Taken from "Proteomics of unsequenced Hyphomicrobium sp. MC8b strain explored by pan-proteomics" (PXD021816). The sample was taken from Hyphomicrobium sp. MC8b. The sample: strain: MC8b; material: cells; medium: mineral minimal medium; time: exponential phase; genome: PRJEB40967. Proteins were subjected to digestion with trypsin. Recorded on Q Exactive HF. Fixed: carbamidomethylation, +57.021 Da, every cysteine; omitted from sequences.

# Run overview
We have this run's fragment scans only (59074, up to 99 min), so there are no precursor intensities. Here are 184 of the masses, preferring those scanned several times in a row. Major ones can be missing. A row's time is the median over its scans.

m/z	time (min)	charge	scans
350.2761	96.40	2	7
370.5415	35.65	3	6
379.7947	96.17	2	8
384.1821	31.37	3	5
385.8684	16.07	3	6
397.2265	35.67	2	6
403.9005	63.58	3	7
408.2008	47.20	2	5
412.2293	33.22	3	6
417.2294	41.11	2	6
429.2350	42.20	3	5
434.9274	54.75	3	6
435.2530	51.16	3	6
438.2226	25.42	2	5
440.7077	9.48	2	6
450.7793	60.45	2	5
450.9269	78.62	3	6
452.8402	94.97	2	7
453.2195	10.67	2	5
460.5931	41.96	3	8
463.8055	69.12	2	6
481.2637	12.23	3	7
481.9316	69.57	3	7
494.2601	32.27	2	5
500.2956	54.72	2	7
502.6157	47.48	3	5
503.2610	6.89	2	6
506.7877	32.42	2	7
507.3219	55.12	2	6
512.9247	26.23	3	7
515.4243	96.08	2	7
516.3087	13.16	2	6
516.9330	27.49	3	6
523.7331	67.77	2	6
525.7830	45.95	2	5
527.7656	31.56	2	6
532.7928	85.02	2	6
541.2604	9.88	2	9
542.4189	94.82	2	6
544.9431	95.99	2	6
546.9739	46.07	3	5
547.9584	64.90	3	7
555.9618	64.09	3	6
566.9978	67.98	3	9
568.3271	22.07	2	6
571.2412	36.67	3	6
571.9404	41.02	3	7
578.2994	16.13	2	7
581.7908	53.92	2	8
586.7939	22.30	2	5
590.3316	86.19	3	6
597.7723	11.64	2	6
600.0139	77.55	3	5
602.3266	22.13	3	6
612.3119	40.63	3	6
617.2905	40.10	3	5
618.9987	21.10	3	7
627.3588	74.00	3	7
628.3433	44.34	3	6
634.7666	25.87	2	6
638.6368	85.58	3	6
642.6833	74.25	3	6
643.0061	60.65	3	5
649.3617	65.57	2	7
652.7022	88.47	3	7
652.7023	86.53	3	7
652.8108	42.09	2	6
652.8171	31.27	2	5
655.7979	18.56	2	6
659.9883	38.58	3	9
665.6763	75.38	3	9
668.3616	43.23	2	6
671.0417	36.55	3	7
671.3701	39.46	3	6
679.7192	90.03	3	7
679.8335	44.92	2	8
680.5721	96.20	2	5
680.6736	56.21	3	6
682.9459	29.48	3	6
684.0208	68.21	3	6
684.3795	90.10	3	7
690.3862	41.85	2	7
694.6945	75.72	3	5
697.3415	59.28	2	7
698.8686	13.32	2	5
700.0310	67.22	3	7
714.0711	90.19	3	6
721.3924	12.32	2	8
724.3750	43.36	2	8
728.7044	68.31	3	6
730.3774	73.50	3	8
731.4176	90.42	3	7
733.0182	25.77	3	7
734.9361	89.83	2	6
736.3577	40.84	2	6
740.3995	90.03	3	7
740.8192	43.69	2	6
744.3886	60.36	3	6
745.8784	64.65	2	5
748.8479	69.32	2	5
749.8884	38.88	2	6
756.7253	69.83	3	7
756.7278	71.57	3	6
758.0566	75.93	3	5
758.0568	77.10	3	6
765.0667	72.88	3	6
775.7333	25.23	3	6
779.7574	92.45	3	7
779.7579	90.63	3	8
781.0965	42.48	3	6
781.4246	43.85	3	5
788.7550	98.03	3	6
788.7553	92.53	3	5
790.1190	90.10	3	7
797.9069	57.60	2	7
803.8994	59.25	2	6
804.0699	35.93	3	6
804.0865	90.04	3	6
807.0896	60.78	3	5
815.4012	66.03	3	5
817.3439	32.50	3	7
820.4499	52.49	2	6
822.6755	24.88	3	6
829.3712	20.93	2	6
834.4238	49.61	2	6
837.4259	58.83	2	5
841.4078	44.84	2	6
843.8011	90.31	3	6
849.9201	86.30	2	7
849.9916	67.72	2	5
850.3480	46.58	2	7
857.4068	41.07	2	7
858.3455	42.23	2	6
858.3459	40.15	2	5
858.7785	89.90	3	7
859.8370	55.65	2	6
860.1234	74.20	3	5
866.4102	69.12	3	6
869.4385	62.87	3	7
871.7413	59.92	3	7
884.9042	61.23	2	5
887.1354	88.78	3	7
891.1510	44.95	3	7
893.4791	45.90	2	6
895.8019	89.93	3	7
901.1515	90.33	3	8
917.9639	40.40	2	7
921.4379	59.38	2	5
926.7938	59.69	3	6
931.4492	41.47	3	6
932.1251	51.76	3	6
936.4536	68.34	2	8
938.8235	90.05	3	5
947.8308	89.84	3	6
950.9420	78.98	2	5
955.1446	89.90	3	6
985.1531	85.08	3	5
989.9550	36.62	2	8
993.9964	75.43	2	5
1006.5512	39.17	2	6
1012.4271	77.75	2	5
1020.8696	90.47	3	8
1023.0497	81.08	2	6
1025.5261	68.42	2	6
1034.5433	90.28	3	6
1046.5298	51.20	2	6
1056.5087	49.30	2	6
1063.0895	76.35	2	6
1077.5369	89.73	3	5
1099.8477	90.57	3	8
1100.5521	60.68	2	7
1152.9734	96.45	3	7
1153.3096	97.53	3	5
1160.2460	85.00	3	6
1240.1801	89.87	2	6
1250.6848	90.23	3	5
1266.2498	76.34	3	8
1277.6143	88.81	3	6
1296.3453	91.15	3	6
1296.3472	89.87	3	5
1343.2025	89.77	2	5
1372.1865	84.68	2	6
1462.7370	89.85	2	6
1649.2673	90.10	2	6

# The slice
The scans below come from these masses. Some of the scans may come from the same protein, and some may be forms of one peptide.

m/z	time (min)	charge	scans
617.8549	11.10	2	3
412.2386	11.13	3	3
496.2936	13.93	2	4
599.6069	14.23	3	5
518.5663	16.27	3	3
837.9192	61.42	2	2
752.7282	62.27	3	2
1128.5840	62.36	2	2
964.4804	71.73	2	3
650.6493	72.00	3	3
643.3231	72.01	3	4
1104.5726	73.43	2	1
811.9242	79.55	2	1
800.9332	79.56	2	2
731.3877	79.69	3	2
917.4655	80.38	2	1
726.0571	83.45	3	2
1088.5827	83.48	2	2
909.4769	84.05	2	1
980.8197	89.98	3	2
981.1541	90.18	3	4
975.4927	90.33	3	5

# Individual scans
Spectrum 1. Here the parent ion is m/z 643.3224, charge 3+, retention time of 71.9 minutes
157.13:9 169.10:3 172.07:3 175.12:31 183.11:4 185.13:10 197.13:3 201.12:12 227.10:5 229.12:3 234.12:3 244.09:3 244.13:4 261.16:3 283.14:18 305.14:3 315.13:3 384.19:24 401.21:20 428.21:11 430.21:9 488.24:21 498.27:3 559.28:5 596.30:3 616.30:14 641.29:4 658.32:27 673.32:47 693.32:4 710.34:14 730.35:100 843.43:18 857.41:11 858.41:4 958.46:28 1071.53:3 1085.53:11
Hits: {"LAGGEPANFLDIGGGASPER": 0.99}
From: Succinate--CoA ligase [ADP-forming] subunit beta (sucC, A0A1I7NRW1, Hyphomicrobium facile)
Peak labels: 175.12 y1, 401.21 y3, 488.24 y4, 559.28 y5, 616.30 y6, 673.32 y7, 730.35 y8, 843.43 y9, 958.46 y10, 1071.53 y11, 185.13 b2, 428.21 b5, 596.30 b7, 710.34 b8, 857.41 b9, 1085.53 b11, 384.19 y3-NH3, 658.32 y13-NH3²⁺, 693.32 b8-NH3, 157.13 a2, 169.10 internal-PA, 172.07 internal-GGG, 201.12 internal-LD-CO, 227.10 internal-EP, 229.12 internal-LD, 244.09 internal-GGE, 283.14 internal-PAN, 315.13 internal-AGGE, 430.21 internal-PANF

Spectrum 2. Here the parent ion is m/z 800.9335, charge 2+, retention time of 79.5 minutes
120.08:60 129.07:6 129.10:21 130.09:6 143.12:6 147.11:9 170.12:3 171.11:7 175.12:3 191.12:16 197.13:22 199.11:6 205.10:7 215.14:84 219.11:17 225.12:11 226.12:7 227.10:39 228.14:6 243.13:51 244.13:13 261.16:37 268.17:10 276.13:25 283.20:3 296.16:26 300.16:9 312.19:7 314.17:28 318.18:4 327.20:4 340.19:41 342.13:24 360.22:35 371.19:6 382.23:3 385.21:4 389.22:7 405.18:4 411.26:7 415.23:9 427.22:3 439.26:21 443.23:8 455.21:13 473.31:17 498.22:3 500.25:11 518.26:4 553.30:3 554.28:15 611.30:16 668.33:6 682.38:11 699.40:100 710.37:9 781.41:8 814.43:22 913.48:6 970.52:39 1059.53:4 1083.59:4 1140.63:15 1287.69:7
Hits: {"ELAFGLGVDPEIVNK": 0.99}
From: Succinate--CoA ligase [ADP-forming] subunit beta (sucC, A0A1I7NRW1, Hyphomicrobium facile)
Peak labels: 147.11 y1, 261.16 y2, 360.22 y3, 473.31 y4, 699.40 y6, 814.43 y7, 970.52 y9, 1083.59 y10, 1140.63 y11, 1287.69 y12, 243.13 b2, 314.17 b3, 518.26 b5, 129.10 y1-H2O, 130.09 y1-NH3, 244.13 y2-NH3, 682.38 y6-NH3, 225.12 b2-H2O, 296.16 b3-H2O, 443.23 b4-H2O, 500.25 b5-H2O, 215.14 a2, 143.12 internal-GL-CO, 171.11 internal-GL, 191.12 internal-AF-CO, 199.11 internal-PE-CO, 205.10 internal-FG, 219.11 internal-AF, 227.10 internal-PE, 228.14 internal-GLG, 276.13 internal-AFG, 318.18 internal-FGL, 327.20 internal-IVN, 340.19 internal-PEI, 342.13 internal-DPE, 385.21 internal-LGVD, 389.22 internal-LAFG, 439.26 internal-PEIV, 455.21 internal-DPEI, 553.30 internal-PEIVN, 120.08 imm. F

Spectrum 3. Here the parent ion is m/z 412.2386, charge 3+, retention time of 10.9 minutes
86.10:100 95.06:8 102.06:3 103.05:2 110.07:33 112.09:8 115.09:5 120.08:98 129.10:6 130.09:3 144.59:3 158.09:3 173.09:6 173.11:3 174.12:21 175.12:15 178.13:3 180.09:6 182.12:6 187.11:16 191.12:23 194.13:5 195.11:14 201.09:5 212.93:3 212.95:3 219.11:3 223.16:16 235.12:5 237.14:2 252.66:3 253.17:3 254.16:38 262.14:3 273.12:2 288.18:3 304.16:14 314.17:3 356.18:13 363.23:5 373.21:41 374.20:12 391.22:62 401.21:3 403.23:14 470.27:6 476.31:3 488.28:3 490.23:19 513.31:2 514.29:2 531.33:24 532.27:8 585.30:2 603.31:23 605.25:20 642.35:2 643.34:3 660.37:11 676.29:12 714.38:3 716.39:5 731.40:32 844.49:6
Hits: {"RPHIAELRDK": 0.99}
From: Succinate--CoA ligase [ADP-forming] subunit beta (sucC, A0A1I7NRW1, Hyphomicrobium facile)
Peak labels: 262.14 y2, 531.33 y4, 660.37 y5, 731.40 y6, 844.49 y7, 254.16 b2, 391.22 b3, 252.66 b4²⁺, 288.18 b5²⁺, 129.10 y1-H2O, 130.09 y1-NH3, 401.21 y3-NH3, 513.31 y4-H2O, 514.29 y4-NH3, 642.35 y5-H2O, 643.34 y5-NH3, 714.38 y6-NH3, 237.14 b2-NH3, 373.21 b3-H2O, 374.20 b3-NH3, 187.11 b3-H2O²⁺, 363.23 a3, 173.09 internal-AE-CO, 201.09 internal-AE, 235.12 internal-PH, 314.17 internal-IAE, 470.27 internal-AELR, 86.10 imm. L/I, 102.06 imm. E, 110.07 imm. H, 112.09 imm. R-NH3

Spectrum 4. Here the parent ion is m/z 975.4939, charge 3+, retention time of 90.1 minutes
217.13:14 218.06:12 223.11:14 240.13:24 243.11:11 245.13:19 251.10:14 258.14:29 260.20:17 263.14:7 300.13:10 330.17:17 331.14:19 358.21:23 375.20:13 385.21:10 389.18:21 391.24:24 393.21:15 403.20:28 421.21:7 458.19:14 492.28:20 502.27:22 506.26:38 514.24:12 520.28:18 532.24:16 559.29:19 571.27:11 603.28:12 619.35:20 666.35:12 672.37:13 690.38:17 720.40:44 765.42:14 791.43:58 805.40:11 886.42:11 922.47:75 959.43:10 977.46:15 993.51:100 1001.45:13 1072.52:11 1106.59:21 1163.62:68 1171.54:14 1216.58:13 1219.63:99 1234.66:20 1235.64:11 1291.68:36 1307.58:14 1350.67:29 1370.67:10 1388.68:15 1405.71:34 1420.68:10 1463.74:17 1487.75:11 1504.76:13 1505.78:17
Hits: {"GLSYVGLDGDIGCIVNGAGLAMATLDMIK": 0.99}
From: Succinate--CoA ligase [ADP-forming] subunit beta (sucC, A0A1I7NRW1, Hyphomicrobium facile)
Peak labels: 260.20 y2, 391.24 y3, 506.26 y4, 619.35 y5, 720.40 y6, 791.43 y7, 922.47 y8, 993.51 y9, 1106.59 y10, 1163.62 y11, 1234.66 y12, 1291.68 y13, 1405.71 y14, 1504.76 y15, 258.14 b3, 421.21 b4, 520.28 b5, 690.38 b7, 805.40 b8, 977.46 b10, 1307.58 b13, 1420.68 b14, 1388.68 y14-NH3, 1487.75 y15-NH3, 240.13 b3-H2O, 403.20 b4-H2O, 502.27 b5-H2O, 559.29 b6-H2O, 672.37 b7-H2O, 959.43 b10-H2O, 1072.52 b11-H2O, 393.21 a4, 492.28 a5, 218.06 internal-GC, 223.11 internal-SY-CO, 243.11 internal-NGA, 251.10 internal-SY, 263.14 internal-YV, 300.13 internal-NGAG, 330.17 internal-TLD, 331.14 internal-IGC, 1505.78 y15 13C

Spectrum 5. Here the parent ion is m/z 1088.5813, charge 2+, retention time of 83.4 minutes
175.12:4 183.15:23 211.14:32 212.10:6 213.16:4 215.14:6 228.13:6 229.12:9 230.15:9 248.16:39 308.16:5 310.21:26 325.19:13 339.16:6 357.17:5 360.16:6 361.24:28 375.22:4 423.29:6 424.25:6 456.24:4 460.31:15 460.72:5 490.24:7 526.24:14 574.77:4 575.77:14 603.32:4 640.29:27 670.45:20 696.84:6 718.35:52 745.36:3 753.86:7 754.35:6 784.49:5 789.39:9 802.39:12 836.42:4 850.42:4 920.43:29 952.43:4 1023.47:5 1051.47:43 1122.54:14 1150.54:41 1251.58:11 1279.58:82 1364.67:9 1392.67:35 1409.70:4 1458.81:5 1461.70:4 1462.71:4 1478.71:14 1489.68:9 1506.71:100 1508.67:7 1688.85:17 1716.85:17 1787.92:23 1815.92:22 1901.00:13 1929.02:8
Hits: {"AFRDLDAMMVEINPLVITK": 0.99}
From: Succinate--CoA ligase [ADP-forming] subunit beta (sucC, A0A1I7NRW1, Hyphomicrobium facile)
Peak labels: 248.16 y2, 361.24 y3, 460.31 y4, 670.45 y6, 784.49 y7, 1458.81 y13, 375.22 b3, 490.24 b4, 603.32 b5, 718.35 b6, 789.39 b7, 920.43 b8, 1051.47 b9, 526.24 b9²⁺, 1150.54 b10, 575.77 b10²⁺, 1279.58 b11, 640.29 b11²⁺, 1392.67 b12, 696.84 b12²⁺, 1506.71 b13, 753.86 b13²⁺, 802.39 b14²⁺, 1716.85 b15, 1815.92 b16, 230.15 y2-H2O, 1489.68 b13-NH3, 850.42 b15-NH3²⁺, 1023.47 a9, 1122.54 a10, 1251.58 a11, 1364.67 a12, 1478.71 a13, 1688.85 a15, 1787.92 a16, 183.15 internal-PL-CO, 211.14 internal-PL, 212.10 internal-NP, 213.16 internal-LV, 215.14 internal-IT, 228.13 internal-IN, 229.12 internal-DL, 310.21 internal-PLV, 325.19 internal-INP, 339.16 internal-EIN-H2O, 357.17 internal-EIN, 360.16 internal-MVE, 423.29 internal-PLVI, 424.25 internal-NPLV, 456.24 internal-VEIN

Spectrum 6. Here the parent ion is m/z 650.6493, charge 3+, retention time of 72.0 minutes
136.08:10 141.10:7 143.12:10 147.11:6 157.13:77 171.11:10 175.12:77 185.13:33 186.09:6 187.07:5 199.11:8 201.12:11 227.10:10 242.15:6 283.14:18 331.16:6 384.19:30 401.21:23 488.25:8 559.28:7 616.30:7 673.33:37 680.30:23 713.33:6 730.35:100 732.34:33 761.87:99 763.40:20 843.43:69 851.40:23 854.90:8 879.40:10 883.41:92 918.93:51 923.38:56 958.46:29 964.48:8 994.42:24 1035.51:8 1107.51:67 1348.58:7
Hits: no reliable match

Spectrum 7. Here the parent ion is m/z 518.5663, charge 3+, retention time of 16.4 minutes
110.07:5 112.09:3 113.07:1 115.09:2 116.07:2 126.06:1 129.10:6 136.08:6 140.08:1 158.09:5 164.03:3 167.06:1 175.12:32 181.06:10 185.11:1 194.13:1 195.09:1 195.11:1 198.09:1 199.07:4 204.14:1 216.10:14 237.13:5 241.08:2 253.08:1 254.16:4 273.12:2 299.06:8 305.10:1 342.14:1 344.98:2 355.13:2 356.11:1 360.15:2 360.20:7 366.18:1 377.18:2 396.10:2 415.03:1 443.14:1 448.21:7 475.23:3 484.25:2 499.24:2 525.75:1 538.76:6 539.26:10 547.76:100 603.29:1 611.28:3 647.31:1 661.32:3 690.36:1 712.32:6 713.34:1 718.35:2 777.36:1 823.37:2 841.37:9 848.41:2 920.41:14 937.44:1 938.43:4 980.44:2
Hits: {"SQEDPRETYASDR": 0.99}
From: Succinate--CoA ligase [ADP-forming] subunit beta (sucC, A0A1I7NRW1, Hyphomicrobium facile)
Peak labels: 175.12 y1, 377.18 y3, 448.21 y4, 611.28 y5, 712.32 y6, 841.37 y7, 499.24 y8²⁺, 547.76 y9²⁺, 216.10 b2, 158.09 y1-NH3, 273.12 y2-NH3, 360.15 y3-NH3, 980.44 y8-NH3, 538.76 y9-H2O²⁺, 539.26 y9-NH3²⁺, 198.09 b2-H2O, 199.07 b2-NH3, 443.14 b4-NH3, 254.16 internal-PR, 484.25 internal-PRET, 647.31 internal-PRETY, 718.35 internal-PRETYA, 112.09 imm. R-NH3, 136.08 imm. Y

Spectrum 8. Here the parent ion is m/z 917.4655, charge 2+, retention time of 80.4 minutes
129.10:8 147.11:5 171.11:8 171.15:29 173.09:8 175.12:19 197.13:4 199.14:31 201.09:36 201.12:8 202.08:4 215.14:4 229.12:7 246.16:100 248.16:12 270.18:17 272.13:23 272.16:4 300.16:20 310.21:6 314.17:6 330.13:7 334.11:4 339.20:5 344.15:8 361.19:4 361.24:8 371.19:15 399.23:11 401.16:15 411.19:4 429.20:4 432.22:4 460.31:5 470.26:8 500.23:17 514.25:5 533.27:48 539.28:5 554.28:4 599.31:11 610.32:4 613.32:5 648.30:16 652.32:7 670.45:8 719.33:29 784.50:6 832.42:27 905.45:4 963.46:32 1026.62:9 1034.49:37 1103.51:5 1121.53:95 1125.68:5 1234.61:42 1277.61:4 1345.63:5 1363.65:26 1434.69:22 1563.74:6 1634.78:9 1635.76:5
Relative to scan 5, this peptide measures about 342.23 Da lighter. Shared peaks include that scan's y2, y3, y4, y6 and y7.
Hits: {"DLDAM[+15.9949]M[+15.9949]VEINPLVITK": 0.90}
From: Succinate--CoA ligase [ADP-forming] subunit beta (sucC, A0A1I7NRW1, Hyphomicrobium facile)
Peak labels: 147.11 y1, 248.16 y2, 361.24 y3, 460.31 y4, 670.45 y6, 784.50 y7, 1026.62 y9, 1125.68 y10, 229.12 b2, 344.15 b3, 129.10 y1-H2O, 201.12 a2

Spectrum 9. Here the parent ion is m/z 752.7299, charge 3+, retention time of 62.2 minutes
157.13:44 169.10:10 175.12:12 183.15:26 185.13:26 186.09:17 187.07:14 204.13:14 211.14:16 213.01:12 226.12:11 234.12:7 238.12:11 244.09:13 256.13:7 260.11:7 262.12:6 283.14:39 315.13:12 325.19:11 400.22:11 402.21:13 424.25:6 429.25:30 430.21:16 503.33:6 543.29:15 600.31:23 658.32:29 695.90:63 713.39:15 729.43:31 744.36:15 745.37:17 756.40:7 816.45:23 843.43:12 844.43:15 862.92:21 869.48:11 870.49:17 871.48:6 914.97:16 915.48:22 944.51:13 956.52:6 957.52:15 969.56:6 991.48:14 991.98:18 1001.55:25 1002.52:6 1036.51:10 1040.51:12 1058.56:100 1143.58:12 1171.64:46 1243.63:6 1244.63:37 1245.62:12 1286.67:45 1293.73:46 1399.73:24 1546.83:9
Relative to scan 1, this peptide measures about 328.22 Da heavier. Recurring here: scan 1's b2. Moved by the same mass: that scan's y1 to 503.33 (y4 here), y3 to 729.43 (y6 here), y4 to 816.45 (y7 here), y6 to 944.51 (y9 here), y7 to 1001.55 (y10 here).
Hits: {"LAGGEPANFLDIGGGASPERVTK": 0.90}
From: Succinate--CoA ligase [ADP-forming] subunit beta (sucC, A0A1I7NRW1, Hyphomicrobium facile)
Peak labels: 503.33 y4, 729.43 y6, 816.45 y7, 944.51 y9, 1001.55 y10, 1058.56 y11, 1171.64 y12, 1286.67 y13, 1399.73 y14, 1546.83 y15, 914.97 y18²⁺, 1036.51 y21²⁺, 185.13 b2, 400.22 y7-NH3²⁺, 869.48 y8-H2O, 870.49 y8-NH3, 157.13 a2, 186.09 internal-AGG, 238.12 internal-ASP-H2O, 244.09 internal-GGE, 256.13 internal-ASP, 283.14 internal-PAN, 315.13 internal-AGGE, 430.21 internal-PANF, 543.29 internal-PANFL

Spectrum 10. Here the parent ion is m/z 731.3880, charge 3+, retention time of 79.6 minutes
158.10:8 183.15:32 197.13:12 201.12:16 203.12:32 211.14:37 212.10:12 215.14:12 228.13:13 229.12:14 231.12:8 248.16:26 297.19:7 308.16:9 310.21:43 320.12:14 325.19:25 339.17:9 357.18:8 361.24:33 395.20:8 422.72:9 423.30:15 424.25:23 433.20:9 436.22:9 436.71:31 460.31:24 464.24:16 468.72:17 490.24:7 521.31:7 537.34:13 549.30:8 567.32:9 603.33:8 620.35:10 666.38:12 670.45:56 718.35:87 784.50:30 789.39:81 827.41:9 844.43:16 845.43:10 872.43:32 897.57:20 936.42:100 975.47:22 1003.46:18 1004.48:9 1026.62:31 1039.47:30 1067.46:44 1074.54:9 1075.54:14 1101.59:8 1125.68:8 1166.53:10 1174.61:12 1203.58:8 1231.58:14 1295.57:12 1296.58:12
Relative to scan 5, the neutral mass is about 15.99 Da heavier. Recurring here: that scan's b5, b6, b7, y2, y3, y4, y6 and y7. Shifted by that mass: that scan's b8 to 936.42, b9 to 1067.46, b10 to 1166.53, b11 to 1295.57.
Hits: {"AFRDLDAM[+15.9949]MVEINPLVITK": 0.99}
From: Succinate--CoA ligase [ADP-forming] subunit beta (sucC, A0A1I7NRW1, Hyphomicrobium facile)
Peak labels: 248.16 y2, 361.24 y3, 460.31 y4, 670.45 y6, 784.50 y7, 897.57 y8, 1026.62 y9, 1125.68 y10, 490.24 b4, 603.33 b5, 718.35 b6, 789.39 b7, 395.20 b7²⁺, 936.42 b8, 468.72 b8²⁺, 1067.46 b9, 1166.53 b10, 1295.57 b11, 620.35 y11-NH3²⁺, 872.43 b8-CH4SO, 1003.46 b9-CH4SO, 1231.58 b11-CH4SO, 1039.47 a9, 183.15 internal-PL-CO, 197.13 internal-IT-H2O, 201.12 internal-DL-CO, 203.12 internal-MV-CO, 211.14 internal-PL, 212.10 internal-NP, 215.14 internal-IT, 228.13 internal-IN, 229.12 internal-DL, 231.12 internal-MV, 310.21 internal-PLV, 325.19 internal-INP, 339.17 internal-EIN-H2O, 357.18 internal-EIN, 423.30 internal-PLVI, 424.25 internal-NPLV, 1296.58 b11 13C

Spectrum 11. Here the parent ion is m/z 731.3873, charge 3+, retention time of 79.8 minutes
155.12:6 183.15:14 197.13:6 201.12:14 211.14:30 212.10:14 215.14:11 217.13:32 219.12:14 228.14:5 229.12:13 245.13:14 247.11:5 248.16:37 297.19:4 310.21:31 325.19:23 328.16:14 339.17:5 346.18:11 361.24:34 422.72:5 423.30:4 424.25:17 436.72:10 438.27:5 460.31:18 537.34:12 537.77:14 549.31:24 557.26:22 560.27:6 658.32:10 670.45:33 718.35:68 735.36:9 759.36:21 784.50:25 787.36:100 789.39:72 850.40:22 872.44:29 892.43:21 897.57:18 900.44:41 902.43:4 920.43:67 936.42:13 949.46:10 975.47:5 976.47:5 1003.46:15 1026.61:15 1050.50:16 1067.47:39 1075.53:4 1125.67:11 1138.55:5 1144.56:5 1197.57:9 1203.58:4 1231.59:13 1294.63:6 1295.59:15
Same precursor as scan 10 and at about the same time. A modification may sit on another residue here, which would move the fragments between the two sites. Shared peaks include that scan's y2, y3, y4, y6, y7, y8, y9 and y10.
Hits: {"AFRDLDAMM[+15.9949]VEINPLVITK": 0.80, "AFRDLDAM[+15.9949]MVEINPLVITK": 0.20}
The doubt is over which residue is modified.
From: Succinate--CoA ligase [ADP-forming] subunit beta (sucC, A0A1I7NRW1, Hyphomicrobium facile)
Peak labels (first sequence): 248.16 y2, 361.24 y3, 460.31 y4, 670.45 y6, 784.50 y7, 897.57 y8, 1026.61 y9, 1125.67 y10, 219.12 b2, 718.35 b6, 789.39 b7, 920.43 b8, 1067.47 b9, 1295.59 b11, 902.43 b8-H2O, 1003.46 b9-CH4SO, 892.43 a8, 310.21 internal-PLV, 325.19 internal-INP, 423.30 internal-PLVI, 424.25 internal-NPLV, 438.27 internal-INPL

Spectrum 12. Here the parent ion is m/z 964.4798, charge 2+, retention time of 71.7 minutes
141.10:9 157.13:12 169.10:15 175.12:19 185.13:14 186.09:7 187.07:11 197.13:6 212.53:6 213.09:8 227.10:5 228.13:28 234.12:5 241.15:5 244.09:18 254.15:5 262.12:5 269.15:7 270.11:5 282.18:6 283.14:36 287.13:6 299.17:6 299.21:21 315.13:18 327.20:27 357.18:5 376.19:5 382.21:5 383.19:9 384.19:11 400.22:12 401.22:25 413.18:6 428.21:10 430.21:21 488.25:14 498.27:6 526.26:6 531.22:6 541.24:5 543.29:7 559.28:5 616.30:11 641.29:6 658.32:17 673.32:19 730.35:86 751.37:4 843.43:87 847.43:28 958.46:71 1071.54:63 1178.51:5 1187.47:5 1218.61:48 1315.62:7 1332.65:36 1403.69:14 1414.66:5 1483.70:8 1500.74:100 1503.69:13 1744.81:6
The same neutral mass as scan 1, at another charge and at about the same time. The peaks in common include scan 1's y4, y5, y6, y7, y8, y9, y10 and y11.
Hits: {"LAGGEPANFLDIGGGASPER": 0.99}
From: Succinate--CoA ligase [ADP-forming] subunit beta (sucC, A0A1I7NRW1, Hyphomicrobium facile)
Peak labels: 175.12 y1, 401.22 y3, 488.25 y4, 559.28 y5, 616.30 y6, 673.32 y7, 730.35 y8, 843.43 y9, 958.46 y10, 1071.54 y11, 1218.61 y12, 1332.65 y13, 1403.69 y14, 1500.74 y15, 185.13 b2, 299.17 b4, 428.21 b5, 287.13 y2-NH3, 384.19 y3-NH3, 1315.62 y13-NH3, 658.32 y13-NH3²⁺, 1483.70 y15-NH3, 157.13 a2, 400.22 a5, 141.10 internal-PA-CO, 169.10 internal-PA, 186.09 internal-AN, 187.07 internal-GE, 227.10 internal-EP, 228.13 internal-IGG, 234.12 internal-NF-CO, 244.09 internal-GGE, 262.12 internal-NF, 283.14 internal-PAN, 315.13 internal-AGGE, 376.19 internal-FLD, 430.21 internal-PANF, 543.29 internal-PANFL

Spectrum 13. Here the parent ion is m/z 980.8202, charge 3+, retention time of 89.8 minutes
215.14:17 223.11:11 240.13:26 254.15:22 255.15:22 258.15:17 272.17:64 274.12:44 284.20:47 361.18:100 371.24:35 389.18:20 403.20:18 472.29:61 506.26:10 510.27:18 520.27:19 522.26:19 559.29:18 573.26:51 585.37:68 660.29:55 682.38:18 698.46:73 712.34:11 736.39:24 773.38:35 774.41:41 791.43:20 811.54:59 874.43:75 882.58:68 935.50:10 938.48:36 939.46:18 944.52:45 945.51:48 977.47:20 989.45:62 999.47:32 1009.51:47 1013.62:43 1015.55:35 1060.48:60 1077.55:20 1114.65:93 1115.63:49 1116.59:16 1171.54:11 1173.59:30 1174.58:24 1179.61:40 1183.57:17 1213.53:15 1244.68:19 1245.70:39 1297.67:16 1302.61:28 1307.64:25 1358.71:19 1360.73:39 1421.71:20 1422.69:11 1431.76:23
Relative to scan 4, this peptide measures about 15.98 Da heavier. The peaks in common include scan 4's b3, b5 and b10. Shifted by that mass: that scan's y11 to 1179.61, y14 to 1421.71.
Hits: {"GLSYVGLDGDIGCIVNGAGLAMATLDM[+15.9949]IK": 0.75, "GLSYVGLDGDIGCIVNGAGLAM[+15.9949]ATLDMIK": 0.10}
The doubt is over which residue is modified.
From: Succinate--CoA ligase [ADP-forming] subunit beta (sucC, A0A1I7NRW1, Hyphomicrobium facile)
Peak labels (first sequence): 522.26 y4, 736.39 y6, 938.48 y8, 1009.51 y9, 1179.61 y11, 1421.71 y14, 258.15 b3, 520.27 b5, 977.47 b10, 945.51 y9-CH4SO, 1173.59 y23-H2O²⁺, 240.13 b3-H2O, 403.20 b4-H2O, 559.29 b6-H2O

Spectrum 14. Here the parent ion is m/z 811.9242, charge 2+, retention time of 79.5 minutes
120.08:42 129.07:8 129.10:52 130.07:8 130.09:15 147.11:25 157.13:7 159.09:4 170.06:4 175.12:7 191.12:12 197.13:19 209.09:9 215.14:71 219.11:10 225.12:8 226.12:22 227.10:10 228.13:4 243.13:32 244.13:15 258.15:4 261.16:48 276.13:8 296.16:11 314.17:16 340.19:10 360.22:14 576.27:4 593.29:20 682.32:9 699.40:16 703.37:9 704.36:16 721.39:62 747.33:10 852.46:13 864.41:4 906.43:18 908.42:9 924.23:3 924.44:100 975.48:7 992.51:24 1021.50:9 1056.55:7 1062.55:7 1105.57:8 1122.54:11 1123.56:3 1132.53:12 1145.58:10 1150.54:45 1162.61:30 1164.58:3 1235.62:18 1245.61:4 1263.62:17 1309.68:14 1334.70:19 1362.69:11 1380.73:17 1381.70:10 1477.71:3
Against scan 2, this peptide measures about 21.98 Da heavier. Recurring here: scan 2's b2, b3, y1, y2, y3 and y6. Shifted by that mass: scan 2's y9 to 992.51, y11 to 1162.61, y12 to 1309.68.
Hits: {"ELAFGLGVDPEIVNK with a sodium ion in place of a proton (+21.982 Da) (unlocalised)": 0.90}
From: Succinate--CoA ligase [ADP-forming] subunit beta (sucC, A0A1I7NRW1, Hyphomicrobium facile)
Peak labels: 147.11 y1, 261.16 y2, 360.22 y3, 699.40 y6, 992.51 y9, 1162.61 y11, 1309.68 y12, 243.13 b2, 314.17 b3, 924.44 b9, 1021.50 b10, 1150.54 b11, 1263.62 b12, 1362.69 b13, 129.10 y1-H2O, 130.09 y1-NH3, 244.13 y2-NH3, 975.48 y9-NH3, 1145.58 y11-NH3, 225.12 b2-H2O, 296.16 b3-H2O, 906.43 b9-H2O, 1132.53 b11-H2O, 1245.61 b12-H2O, 215.14 a2, 1122.54 a11, 1334.70 a13, 191.12 internal-AF-CO, 209.09 internal-PE-H2O, 219.11 internal-AF, 227.10 internal-PE, 228.13 internal-GLG, 276.13 internal-AFG, 340.19 internal-PEI, 120.08 imm. F

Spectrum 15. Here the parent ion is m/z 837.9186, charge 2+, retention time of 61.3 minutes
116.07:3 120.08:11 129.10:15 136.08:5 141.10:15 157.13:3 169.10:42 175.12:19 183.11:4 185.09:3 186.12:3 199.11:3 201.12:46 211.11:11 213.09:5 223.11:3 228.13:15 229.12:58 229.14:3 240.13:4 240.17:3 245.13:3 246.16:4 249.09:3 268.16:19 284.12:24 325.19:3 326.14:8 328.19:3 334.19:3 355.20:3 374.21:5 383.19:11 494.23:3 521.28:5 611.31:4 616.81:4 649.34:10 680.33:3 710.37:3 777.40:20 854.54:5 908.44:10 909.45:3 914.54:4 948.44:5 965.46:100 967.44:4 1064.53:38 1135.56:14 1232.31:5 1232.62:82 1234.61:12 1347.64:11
Hits: {"VT[+27.9949]VDPAVGMQQFQAR": 0.65, "[+27.9949]-VTVDPAVGMQQFQAR": 0.20}
The doubt is over which residue is modified.
From: Succinate--CoA ligase [ADP-forming] subunit beta (sucC, A0A1I7NRW1, Hyphomicrobium facile)
Peak labels (first sequence): 175.12 y1, 246.16 y2, 374.21 y3, 521.28 y4, 649.34 y5, 777.40 y6, 908.44 y7, 965.46 y8, 1064.53 y9, 1135.56 y10, 1232.62 y11, 616.81 y11²⁺, 1347.64 y12, 229.12 b2, 328.19 b3, 611.31 b6, 710.37 b7, 948.44 y8-NH3, 211.11 b2-H2O, 201.12 a2, 141.10 internal-PA-CO, 169.10 internal-PA, 185.09 internal-DP-CO, 213.09 internal-DP, 228.13 internal-AVG, 268.16 internal-PAV, 284.12 internal-DPA, 325.19 internal-PAVG, 383.19 internal-VDPA, 120.08 imm. F

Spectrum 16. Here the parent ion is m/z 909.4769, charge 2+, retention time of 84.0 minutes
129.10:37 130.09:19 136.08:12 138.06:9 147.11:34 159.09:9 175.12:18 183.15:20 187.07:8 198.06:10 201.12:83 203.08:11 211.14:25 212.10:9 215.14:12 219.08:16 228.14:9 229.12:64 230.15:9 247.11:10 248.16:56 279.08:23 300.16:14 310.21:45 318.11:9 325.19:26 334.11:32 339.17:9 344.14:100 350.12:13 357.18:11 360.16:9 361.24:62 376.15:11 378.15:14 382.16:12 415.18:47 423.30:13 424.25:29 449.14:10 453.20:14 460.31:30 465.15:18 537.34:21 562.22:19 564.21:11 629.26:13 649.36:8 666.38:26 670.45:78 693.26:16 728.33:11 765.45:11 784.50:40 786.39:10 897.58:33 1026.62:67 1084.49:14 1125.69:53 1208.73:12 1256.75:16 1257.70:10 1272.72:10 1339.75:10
Relative to scan 8, the neutral mass is about 15.98 Da lighter. Recurring here: scan 8's y1, y2, y3, y4, y6, y7, y9 and y10.
Hits: {"DLDAM[+15.9949]MVEINPLVITK": 0.70, "DLDAMM[+15.9949]VEINPLVITK": 0.30}
The doubt is over which residue is modified.
From: Succinate--CoA ligase [ADP-forming] subunit beta (sucC, A0A1I7NRW1, Hyphomicrobium facile)
Peak labels (first sequence): 147.11 y1, 248.16 y2, 361.24 y3, 460.31 y4, 670.45 y6, 784.50 y7, 897.58 y8, 1026.62 y9, 1125.69 y10, 229.12 b2, 344.14 b3, 415.18 b4, 562.22 b5, 693.26 b6, 129.10 y1-H2O, 130.09 y1-NH3, 230.15 y2-H2O, 629.26 b6-CH4SO, 728.33 b7-CH4SO, 201.12 a2, 183.15 internal-PL-CO, 187.07 internal-DA, 211.14 internal-PL, 212.10 internal-NP, 215.14 internal-IT, 219.08 internal-AM[+15.9949], 228.14 internal-IN, 279.08 internal-M[+15.9949]M, 300.16 internal-LDA, 310.21 internal-PLV, 325.19 internal-INP, 334.11 internal-DAM[+15.9949], 339.17 internal-EIN-H2O, 350.12 internal-AM[+15.9949]M, 357.18 internal-EIN, 360.16 internal-MVE, 378.15 internal-M[+15.9949]MV, 423.30 internal-PLVI, 424.25 internal-NPLV, 465.15 internal-DAM[+15.9949]M

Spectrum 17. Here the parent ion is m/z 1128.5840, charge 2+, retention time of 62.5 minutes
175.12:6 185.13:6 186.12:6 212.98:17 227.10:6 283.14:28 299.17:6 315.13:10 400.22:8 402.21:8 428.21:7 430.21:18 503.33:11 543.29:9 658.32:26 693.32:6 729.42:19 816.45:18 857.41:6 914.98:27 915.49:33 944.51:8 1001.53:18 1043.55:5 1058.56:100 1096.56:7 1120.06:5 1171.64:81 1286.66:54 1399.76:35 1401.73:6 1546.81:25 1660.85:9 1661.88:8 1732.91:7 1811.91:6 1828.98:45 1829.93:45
Same neutral mass as scan 9, in a different charge state and at about the same time. Recurring here: that scan's y9, y10, y11, y12, y13, y14, y15 and y18²⁺.
Hits: {"LAGGEPANFLDIGGGASPERVTK": 0.99}
From: Succinate--CoA ligase [ADP-forming] subunit beta (sucC, A0A1I7NRW1, Hyphomicrobium facile)
Peak labels: 503.33 y4, 729.42 y6, 816.45 y7, 944.51 y9, 1001.53 y10, 1058.56 y11, 1171.64 y12, 1286.66 y13, 1399.76 y14, 1546.81 y15, 1660.85 y16, 1828.98 y18, 914.98 y18²⁺, 185.13 b2, 299.17 b4, 428.21 b5, 857.41 b9, 1811.91 y18-NH3, 693.32 b8-NH3, 400.22 a5, 1120.06 precursor-NH3²⁺, 227.10 internal-EP, 283.14 internal-PAN, 315.13 internal-AGGE, 430.21 internal-PANF, 543.29 internal-PANFL, 658.32 internal-PANFLD, 915.49 y18²⁺ 13C

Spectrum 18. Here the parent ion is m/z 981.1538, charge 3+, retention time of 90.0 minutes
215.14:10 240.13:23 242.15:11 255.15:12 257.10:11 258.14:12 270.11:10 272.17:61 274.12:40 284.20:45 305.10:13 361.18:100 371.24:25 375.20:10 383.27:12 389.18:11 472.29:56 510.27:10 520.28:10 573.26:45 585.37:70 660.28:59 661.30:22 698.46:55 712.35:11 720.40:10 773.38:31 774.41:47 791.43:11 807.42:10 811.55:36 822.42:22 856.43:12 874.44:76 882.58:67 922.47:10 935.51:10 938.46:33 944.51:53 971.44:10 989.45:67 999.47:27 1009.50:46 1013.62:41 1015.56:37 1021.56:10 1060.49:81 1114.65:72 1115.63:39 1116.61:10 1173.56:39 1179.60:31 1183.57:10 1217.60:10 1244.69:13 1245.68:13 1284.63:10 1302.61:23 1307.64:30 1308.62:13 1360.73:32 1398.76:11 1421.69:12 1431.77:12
Hits: {"GLSYVGLDGDIGCIVNGAGLAM[+15.9949]ATLDMIK isolated at M+1": 0.60, "GLSYVGLDGDIGCIVN[+0.9840]GAGLAM[+15.9949]ATLDMIK": 0.20, "GLSYVGLDGDIGCIVNGAGLAMATLDM[+15.9949]IK isolated at M+1": 0.10}
From: Succinate--CoA ligase [ADP-forming] subunit beta (sucC, A0A1I7NRW1, Hyphomicrobium facile)
Peak labels (first sequence): 720.40 y6, 791.43 y7, 938.46 y8, 1009.50 y9, 1179.60 y11, 1421.69 y14, 258.14 b3, 520.28 b5, 774.41 y7-NH3, 1173.56 y23-H2O²⁺, 240.13 b3-H2O

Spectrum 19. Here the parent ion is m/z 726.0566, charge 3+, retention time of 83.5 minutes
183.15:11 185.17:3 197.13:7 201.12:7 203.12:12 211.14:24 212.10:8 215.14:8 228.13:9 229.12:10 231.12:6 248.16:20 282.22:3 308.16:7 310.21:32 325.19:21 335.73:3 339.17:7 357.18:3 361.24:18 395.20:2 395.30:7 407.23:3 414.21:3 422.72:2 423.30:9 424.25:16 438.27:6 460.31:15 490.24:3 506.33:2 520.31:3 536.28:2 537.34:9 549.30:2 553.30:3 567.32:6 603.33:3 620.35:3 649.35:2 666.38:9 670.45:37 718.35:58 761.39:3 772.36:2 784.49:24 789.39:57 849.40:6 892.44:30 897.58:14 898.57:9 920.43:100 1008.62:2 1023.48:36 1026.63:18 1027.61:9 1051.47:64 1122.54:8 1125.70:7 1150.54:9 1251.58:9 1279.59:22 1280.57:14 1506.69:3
The same neutral mass as scan 5, in a different charge state and at about the same time. Recurring here: that scan's b10, b11, b13, y2, y3, y4, y6 and y7.
Hits: {"AFRDLDAMMVEINPLVITK": 0.99}
From: Succinate--CoA ligase [ADP-forming] subunit beta (sucC, A0A1I7NRW1, Hyphomicrobium facile)
Peak labels: 248.16 y2, 361.24 y3, 460.31 y4, 670.45 y6, 335.73 y6²⁺, 784.49 y7, 897.58 y8, 1026.63 y9, 1125.70 y10, 490.24 b4, 603.33 b5, 718.35 b6, 789.39 b7, 395.20 b7²⁺, 920.43 b8, 1051.47 b9, 1150.54 b10, 1279.59 b11, 1506.69 b13, 1008.62 y9-H2O, 620.35 y11-NH3²⁺, 772.36 b7-NH3, 761.39 a7, 892.44 a8, 1023.48 a9, 1122.54 a10, 1251.58 a11, 183.15 internal-PL-CO, 197.13 internal-IT-H2O, 201.12 internal-DL-CO, 203.12 internal-MV-CO, 211.14 internal-PL, 212.10 internal-NP, 215.14 internal-IT, 228.13 internal-IN, 229.12 internal-DL, 231.12 internal-MV, 310.21 internal-PLV, 325.19 internal-INP, 339.17 internal-EIN-H2O, 357.18 internal-EIN, 423.30 internal-PLVI, 424.25 internal-NPLV, 438.27 internal-INPL

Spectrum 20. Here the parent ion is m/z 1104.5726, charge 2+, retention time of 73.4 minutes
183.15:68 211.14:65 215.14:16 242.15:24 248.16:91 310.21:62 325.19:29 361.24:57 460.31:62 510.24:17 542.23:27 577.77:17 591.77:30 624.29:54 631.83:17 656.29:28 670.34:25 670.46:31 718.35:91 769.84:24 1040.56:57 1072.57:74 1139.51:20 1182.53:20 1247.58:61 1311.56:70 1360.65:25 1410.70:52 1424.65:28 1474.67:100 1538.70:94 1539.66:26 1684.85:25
Compared with scan 10, the neutral mass is about 15.99 Da heavier. The peaks in common include that scan's b6, y2, y3, y4 and y6. Moved by the same mass: that scan's b10 to 1182.53, b11 to 1311.56.
Hits: {"AFRDLDAM[+15.9949]M[+15.9949]VEINPLVITK": 0.99}
From: Succinate--CoA ligase [ADP-forming] subunit beta (sucC, A0A1I7NRW1, Hyphomicrobium facile)
Peak labels: 248.16 y2, 361.24 y3, 460.31 y4, 670.46 y6, 718.35 b6, 542.23 b9²⁺, 1182.53 b10, 591.77 b10²⁺, 1311.56 b11, 656.29 b11²⁺, 1424.65 b12, 1538.70 b13, 769.84 b13²⁺, 1247.58 b11-CH4SO, 1360.65 b12-CH4SO, 1072.57 precursor-CH4SO²⁺, 183.15 internal-PL-CO, 211.14 internal-PL, 215.14 internal-IT, 310.21 internal-PLV, 325.19 internal-INP

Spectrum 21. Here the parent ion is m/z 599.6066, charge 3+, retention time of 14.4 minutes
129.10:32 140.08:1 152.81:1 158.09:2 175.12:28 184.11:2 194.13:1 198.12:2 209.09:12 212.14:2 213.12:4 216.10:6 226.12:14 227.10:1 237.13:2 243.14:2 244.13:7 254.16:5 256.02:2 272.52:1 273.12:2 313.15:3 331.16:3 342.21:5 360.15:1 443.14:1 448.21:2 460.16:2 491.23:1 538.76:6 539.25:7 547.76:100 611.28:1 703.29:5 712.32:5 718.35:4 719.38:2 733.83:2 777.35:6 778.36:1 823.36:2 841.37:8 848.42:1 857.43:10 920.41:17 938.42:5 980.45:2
Relative to scan 7, the neutral mass is about 243.12 Da heavier. Recurring here: scan 7's y1, y4, y5, y6, y7 and y9²⁺.
Hits: {"DKSQEDPRETYASDR": 0.99}
From: Succinate--CoA ligase [ADP-forming] subunit beta (sucC, A0A1I7NRW1, Hyphomicrobium facile)
Peak labels: 175.12 y1, 448.21 y4, 611.28 y5, 712.32 y6, 841.37 y7, 547.76 y9²⁺, 733.83 y12²⁺, 777.35 y13²⁺, 244.13 b2, 331.16 b3, 703.29 b6, 158.09 y1-NH3, 273.12 y2-NH3, 360.15 y3-NH3, 216.10 y4-NH3²⁺, 823.36 y7-H2O, 980.45 y8-NH3, 538.76 y9-H2O²⁺, 539.25 y9-NH3²⁺, 226.12 b2-H2O, 227.10 b2-NH3, 313.15 b3-H2O, 938.42 b8-H2O, 254.16 internal-PR, 718.35 internal-PRETYA

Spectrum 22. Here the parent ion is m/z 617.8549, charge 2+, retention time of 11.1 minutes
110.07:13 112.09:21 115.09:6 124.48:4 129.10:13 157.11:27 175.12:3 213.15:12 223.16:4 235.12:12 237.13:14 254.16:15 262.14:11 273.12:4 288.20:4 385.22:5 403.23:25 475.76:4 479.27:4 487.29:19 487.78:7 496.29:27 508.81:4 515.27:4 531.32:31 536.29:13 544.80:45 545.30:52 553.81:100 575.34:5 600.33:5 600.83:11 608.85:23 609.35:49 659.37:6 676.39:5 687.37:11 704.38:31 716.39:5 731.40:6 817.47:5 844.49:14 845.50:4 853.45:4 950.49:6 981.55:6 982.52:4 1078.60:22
Same neutral mass as scan 3, in a different charge state and at about the same time. Recurring here: that scan's b2, y2, y4, y6 and y7.
Hits: {"RPHIAELRDK": 0.99}
From: Succinate--CoA ligase [ADP-forming] subunit beta (sucC, A0A1I7NRW1, Hyphomicrobium facile)
Peak labels: 262.14 y2, 531.32 y4, 731.40 y6, 844.49 y7, 981.55 y8, 1078.60 y9, 254.16 b2, 575.34 b5, 704.38 b6, 817.47 b7, 487.29 b8²⁺, 544.80 b9²⁺, 129.10 y1-H2O, 237.13 b2-NH3, 536.29 b9-NH3²⁺, 676.39 a6, 608.85 precursor-H2O²⁺, 609.35 precursor-NH3²⁺, 235.12 internal-PH, 385.22 internal-LRD, 110.07 imm. H, 112.09 imm. R-NH3, 545.30 b9²⁺ 13C

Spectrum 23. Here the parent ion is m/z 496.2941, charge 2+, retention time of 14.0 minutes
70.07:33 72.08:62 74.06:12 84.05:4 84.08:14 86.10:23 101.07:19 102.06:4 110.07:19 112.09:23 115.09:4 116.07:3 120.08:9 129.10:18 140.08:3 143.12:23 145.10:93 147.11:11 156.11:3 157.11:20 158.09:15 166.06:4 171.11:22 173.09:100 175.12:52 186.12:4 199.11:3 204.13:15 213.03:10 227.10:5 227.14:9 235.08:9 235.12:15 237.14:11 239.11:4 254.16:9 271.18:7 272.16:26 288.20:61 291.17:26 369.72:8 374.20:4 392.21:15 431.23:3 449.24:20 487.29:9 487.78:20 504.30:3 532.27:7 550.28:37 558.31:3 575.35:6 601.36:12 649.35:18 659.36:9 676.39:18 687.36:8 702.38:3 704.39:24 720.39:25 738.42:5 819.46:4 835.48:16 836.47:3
Relative to scan 3, the neutral mass is about 243.12 Da lighter. Shared peaks include that scan's b2. Shifted by that mass: scan 3's y4 to 288.20 (y2 here), y7 to 601.36 (y5 here).
Hits: {"RPHIAELR": 0.99}
From: Succinate--CoA ligase [ADP-forming] subunit beta (sucC, A0A1I7NRW1, Hyphomicrobium facile)
Peak labels: 175.12 y1, 288.20 y2, 601.36 y5, 738.42 y6, 369.72 y6²⁺, 835.48 y7, 254.16 b2, 504.30 b4, 575.35 b5, 704.39 b6, 157.11 y1-H2O, 158.09 y1-NH3, 271.18 y2-NH3, 237.14 b2-NH3, 374.20 b3-NH3, 558.31 b5-NH3, 687.36 b6-NH3, 676.39 a6, 487.29 precursor-H2O²⁺, 487.78 precursor-NH3²⁺, 70.07 imm. P, 84.05 imm. E-H2O, 86.10 imm. L/I, 102.06 imm. E, 110.07 imm. H, 112.09 imm. R-NH3

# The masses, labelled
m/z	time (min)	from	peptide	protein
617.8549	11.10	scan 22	RPHIAELRDK	sucC
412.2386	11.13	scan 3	RPHIAELRDK	sucC
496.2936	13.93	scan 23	RPHIAELR	sucC
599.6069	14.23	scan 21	DKSQEDPRETYASDR	sucC
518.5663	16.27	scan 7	SQEDPRETYASDR	sucC
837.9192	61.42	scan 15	VT[+27.9949]VDPAVGMQQFQAR (site uncertain)	sucC
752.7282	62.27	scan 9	LAGGEPANFLDIGGGASPERVTK	sucC
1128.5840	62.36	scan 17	LAGGEPANFLDIGGGASPERVTK	sucC
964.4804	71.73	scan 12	LAGGEPANFLDIGGGASPER	sucC
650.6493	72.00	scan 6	unknown	-
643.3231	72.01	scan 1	LAGGEPANFLDIGGGASPER	sucC
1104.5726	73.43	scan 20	AFRDLDAM[+15.9949]M[+15.9949]VEINPLVITK	sucC
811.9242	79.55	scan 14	ELAFGLGVDPEIVNK with a sodium ion in place of a proton (+21.982 Da) (unlocalised)	sucC
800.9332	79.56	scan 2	ELAFGLGVDPEIVNK	sucC
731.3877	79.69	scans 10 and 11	AFRDLDAM[+15.9949]MVEINPLVITK	sucC
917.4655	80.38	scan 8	DLDAM[+15.9949]M[+15.9949]VEINPLVITK	sucC
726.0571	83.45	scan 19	AFRDLDAMMVEINPLVITK	sucC
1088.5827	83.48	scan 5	AFRDLDAMMVEINPLVITK	sucC
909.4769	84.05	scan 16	DLDAM[+15.9949]MVEINPLVITK (site uncertain)	sucC
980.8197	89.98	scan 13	GLSYVGLDGDIGCIVNGAGLAMATLDM[+15.9949]IK (site uncertain)	sucC
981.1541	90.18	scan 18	GLSYVGLDGDIGCIVNGAGLAM[+15.9949]ATLDMIK isolated at M+1 (modification uncertain)	sucC
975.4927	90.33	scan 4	GLSYVGLDGDIGCIVNGAGLAMATLDMIK	sucC

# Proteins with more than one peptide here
- Scans 1, 2, 3, 4, 5, 7, 8, 9, 10, 11, 12, 13, 14, 15, 16, 17, 18, 19, 20, 21, 22 and 23: 11 peptides of Succinate--CoA ligase [ADP-forming] subunit beta (sucC, A0A1I7NRW1, Hyphomicrobium facile). These scans cover residues 146-175, 186-204 and 225-299 of its 388 residues.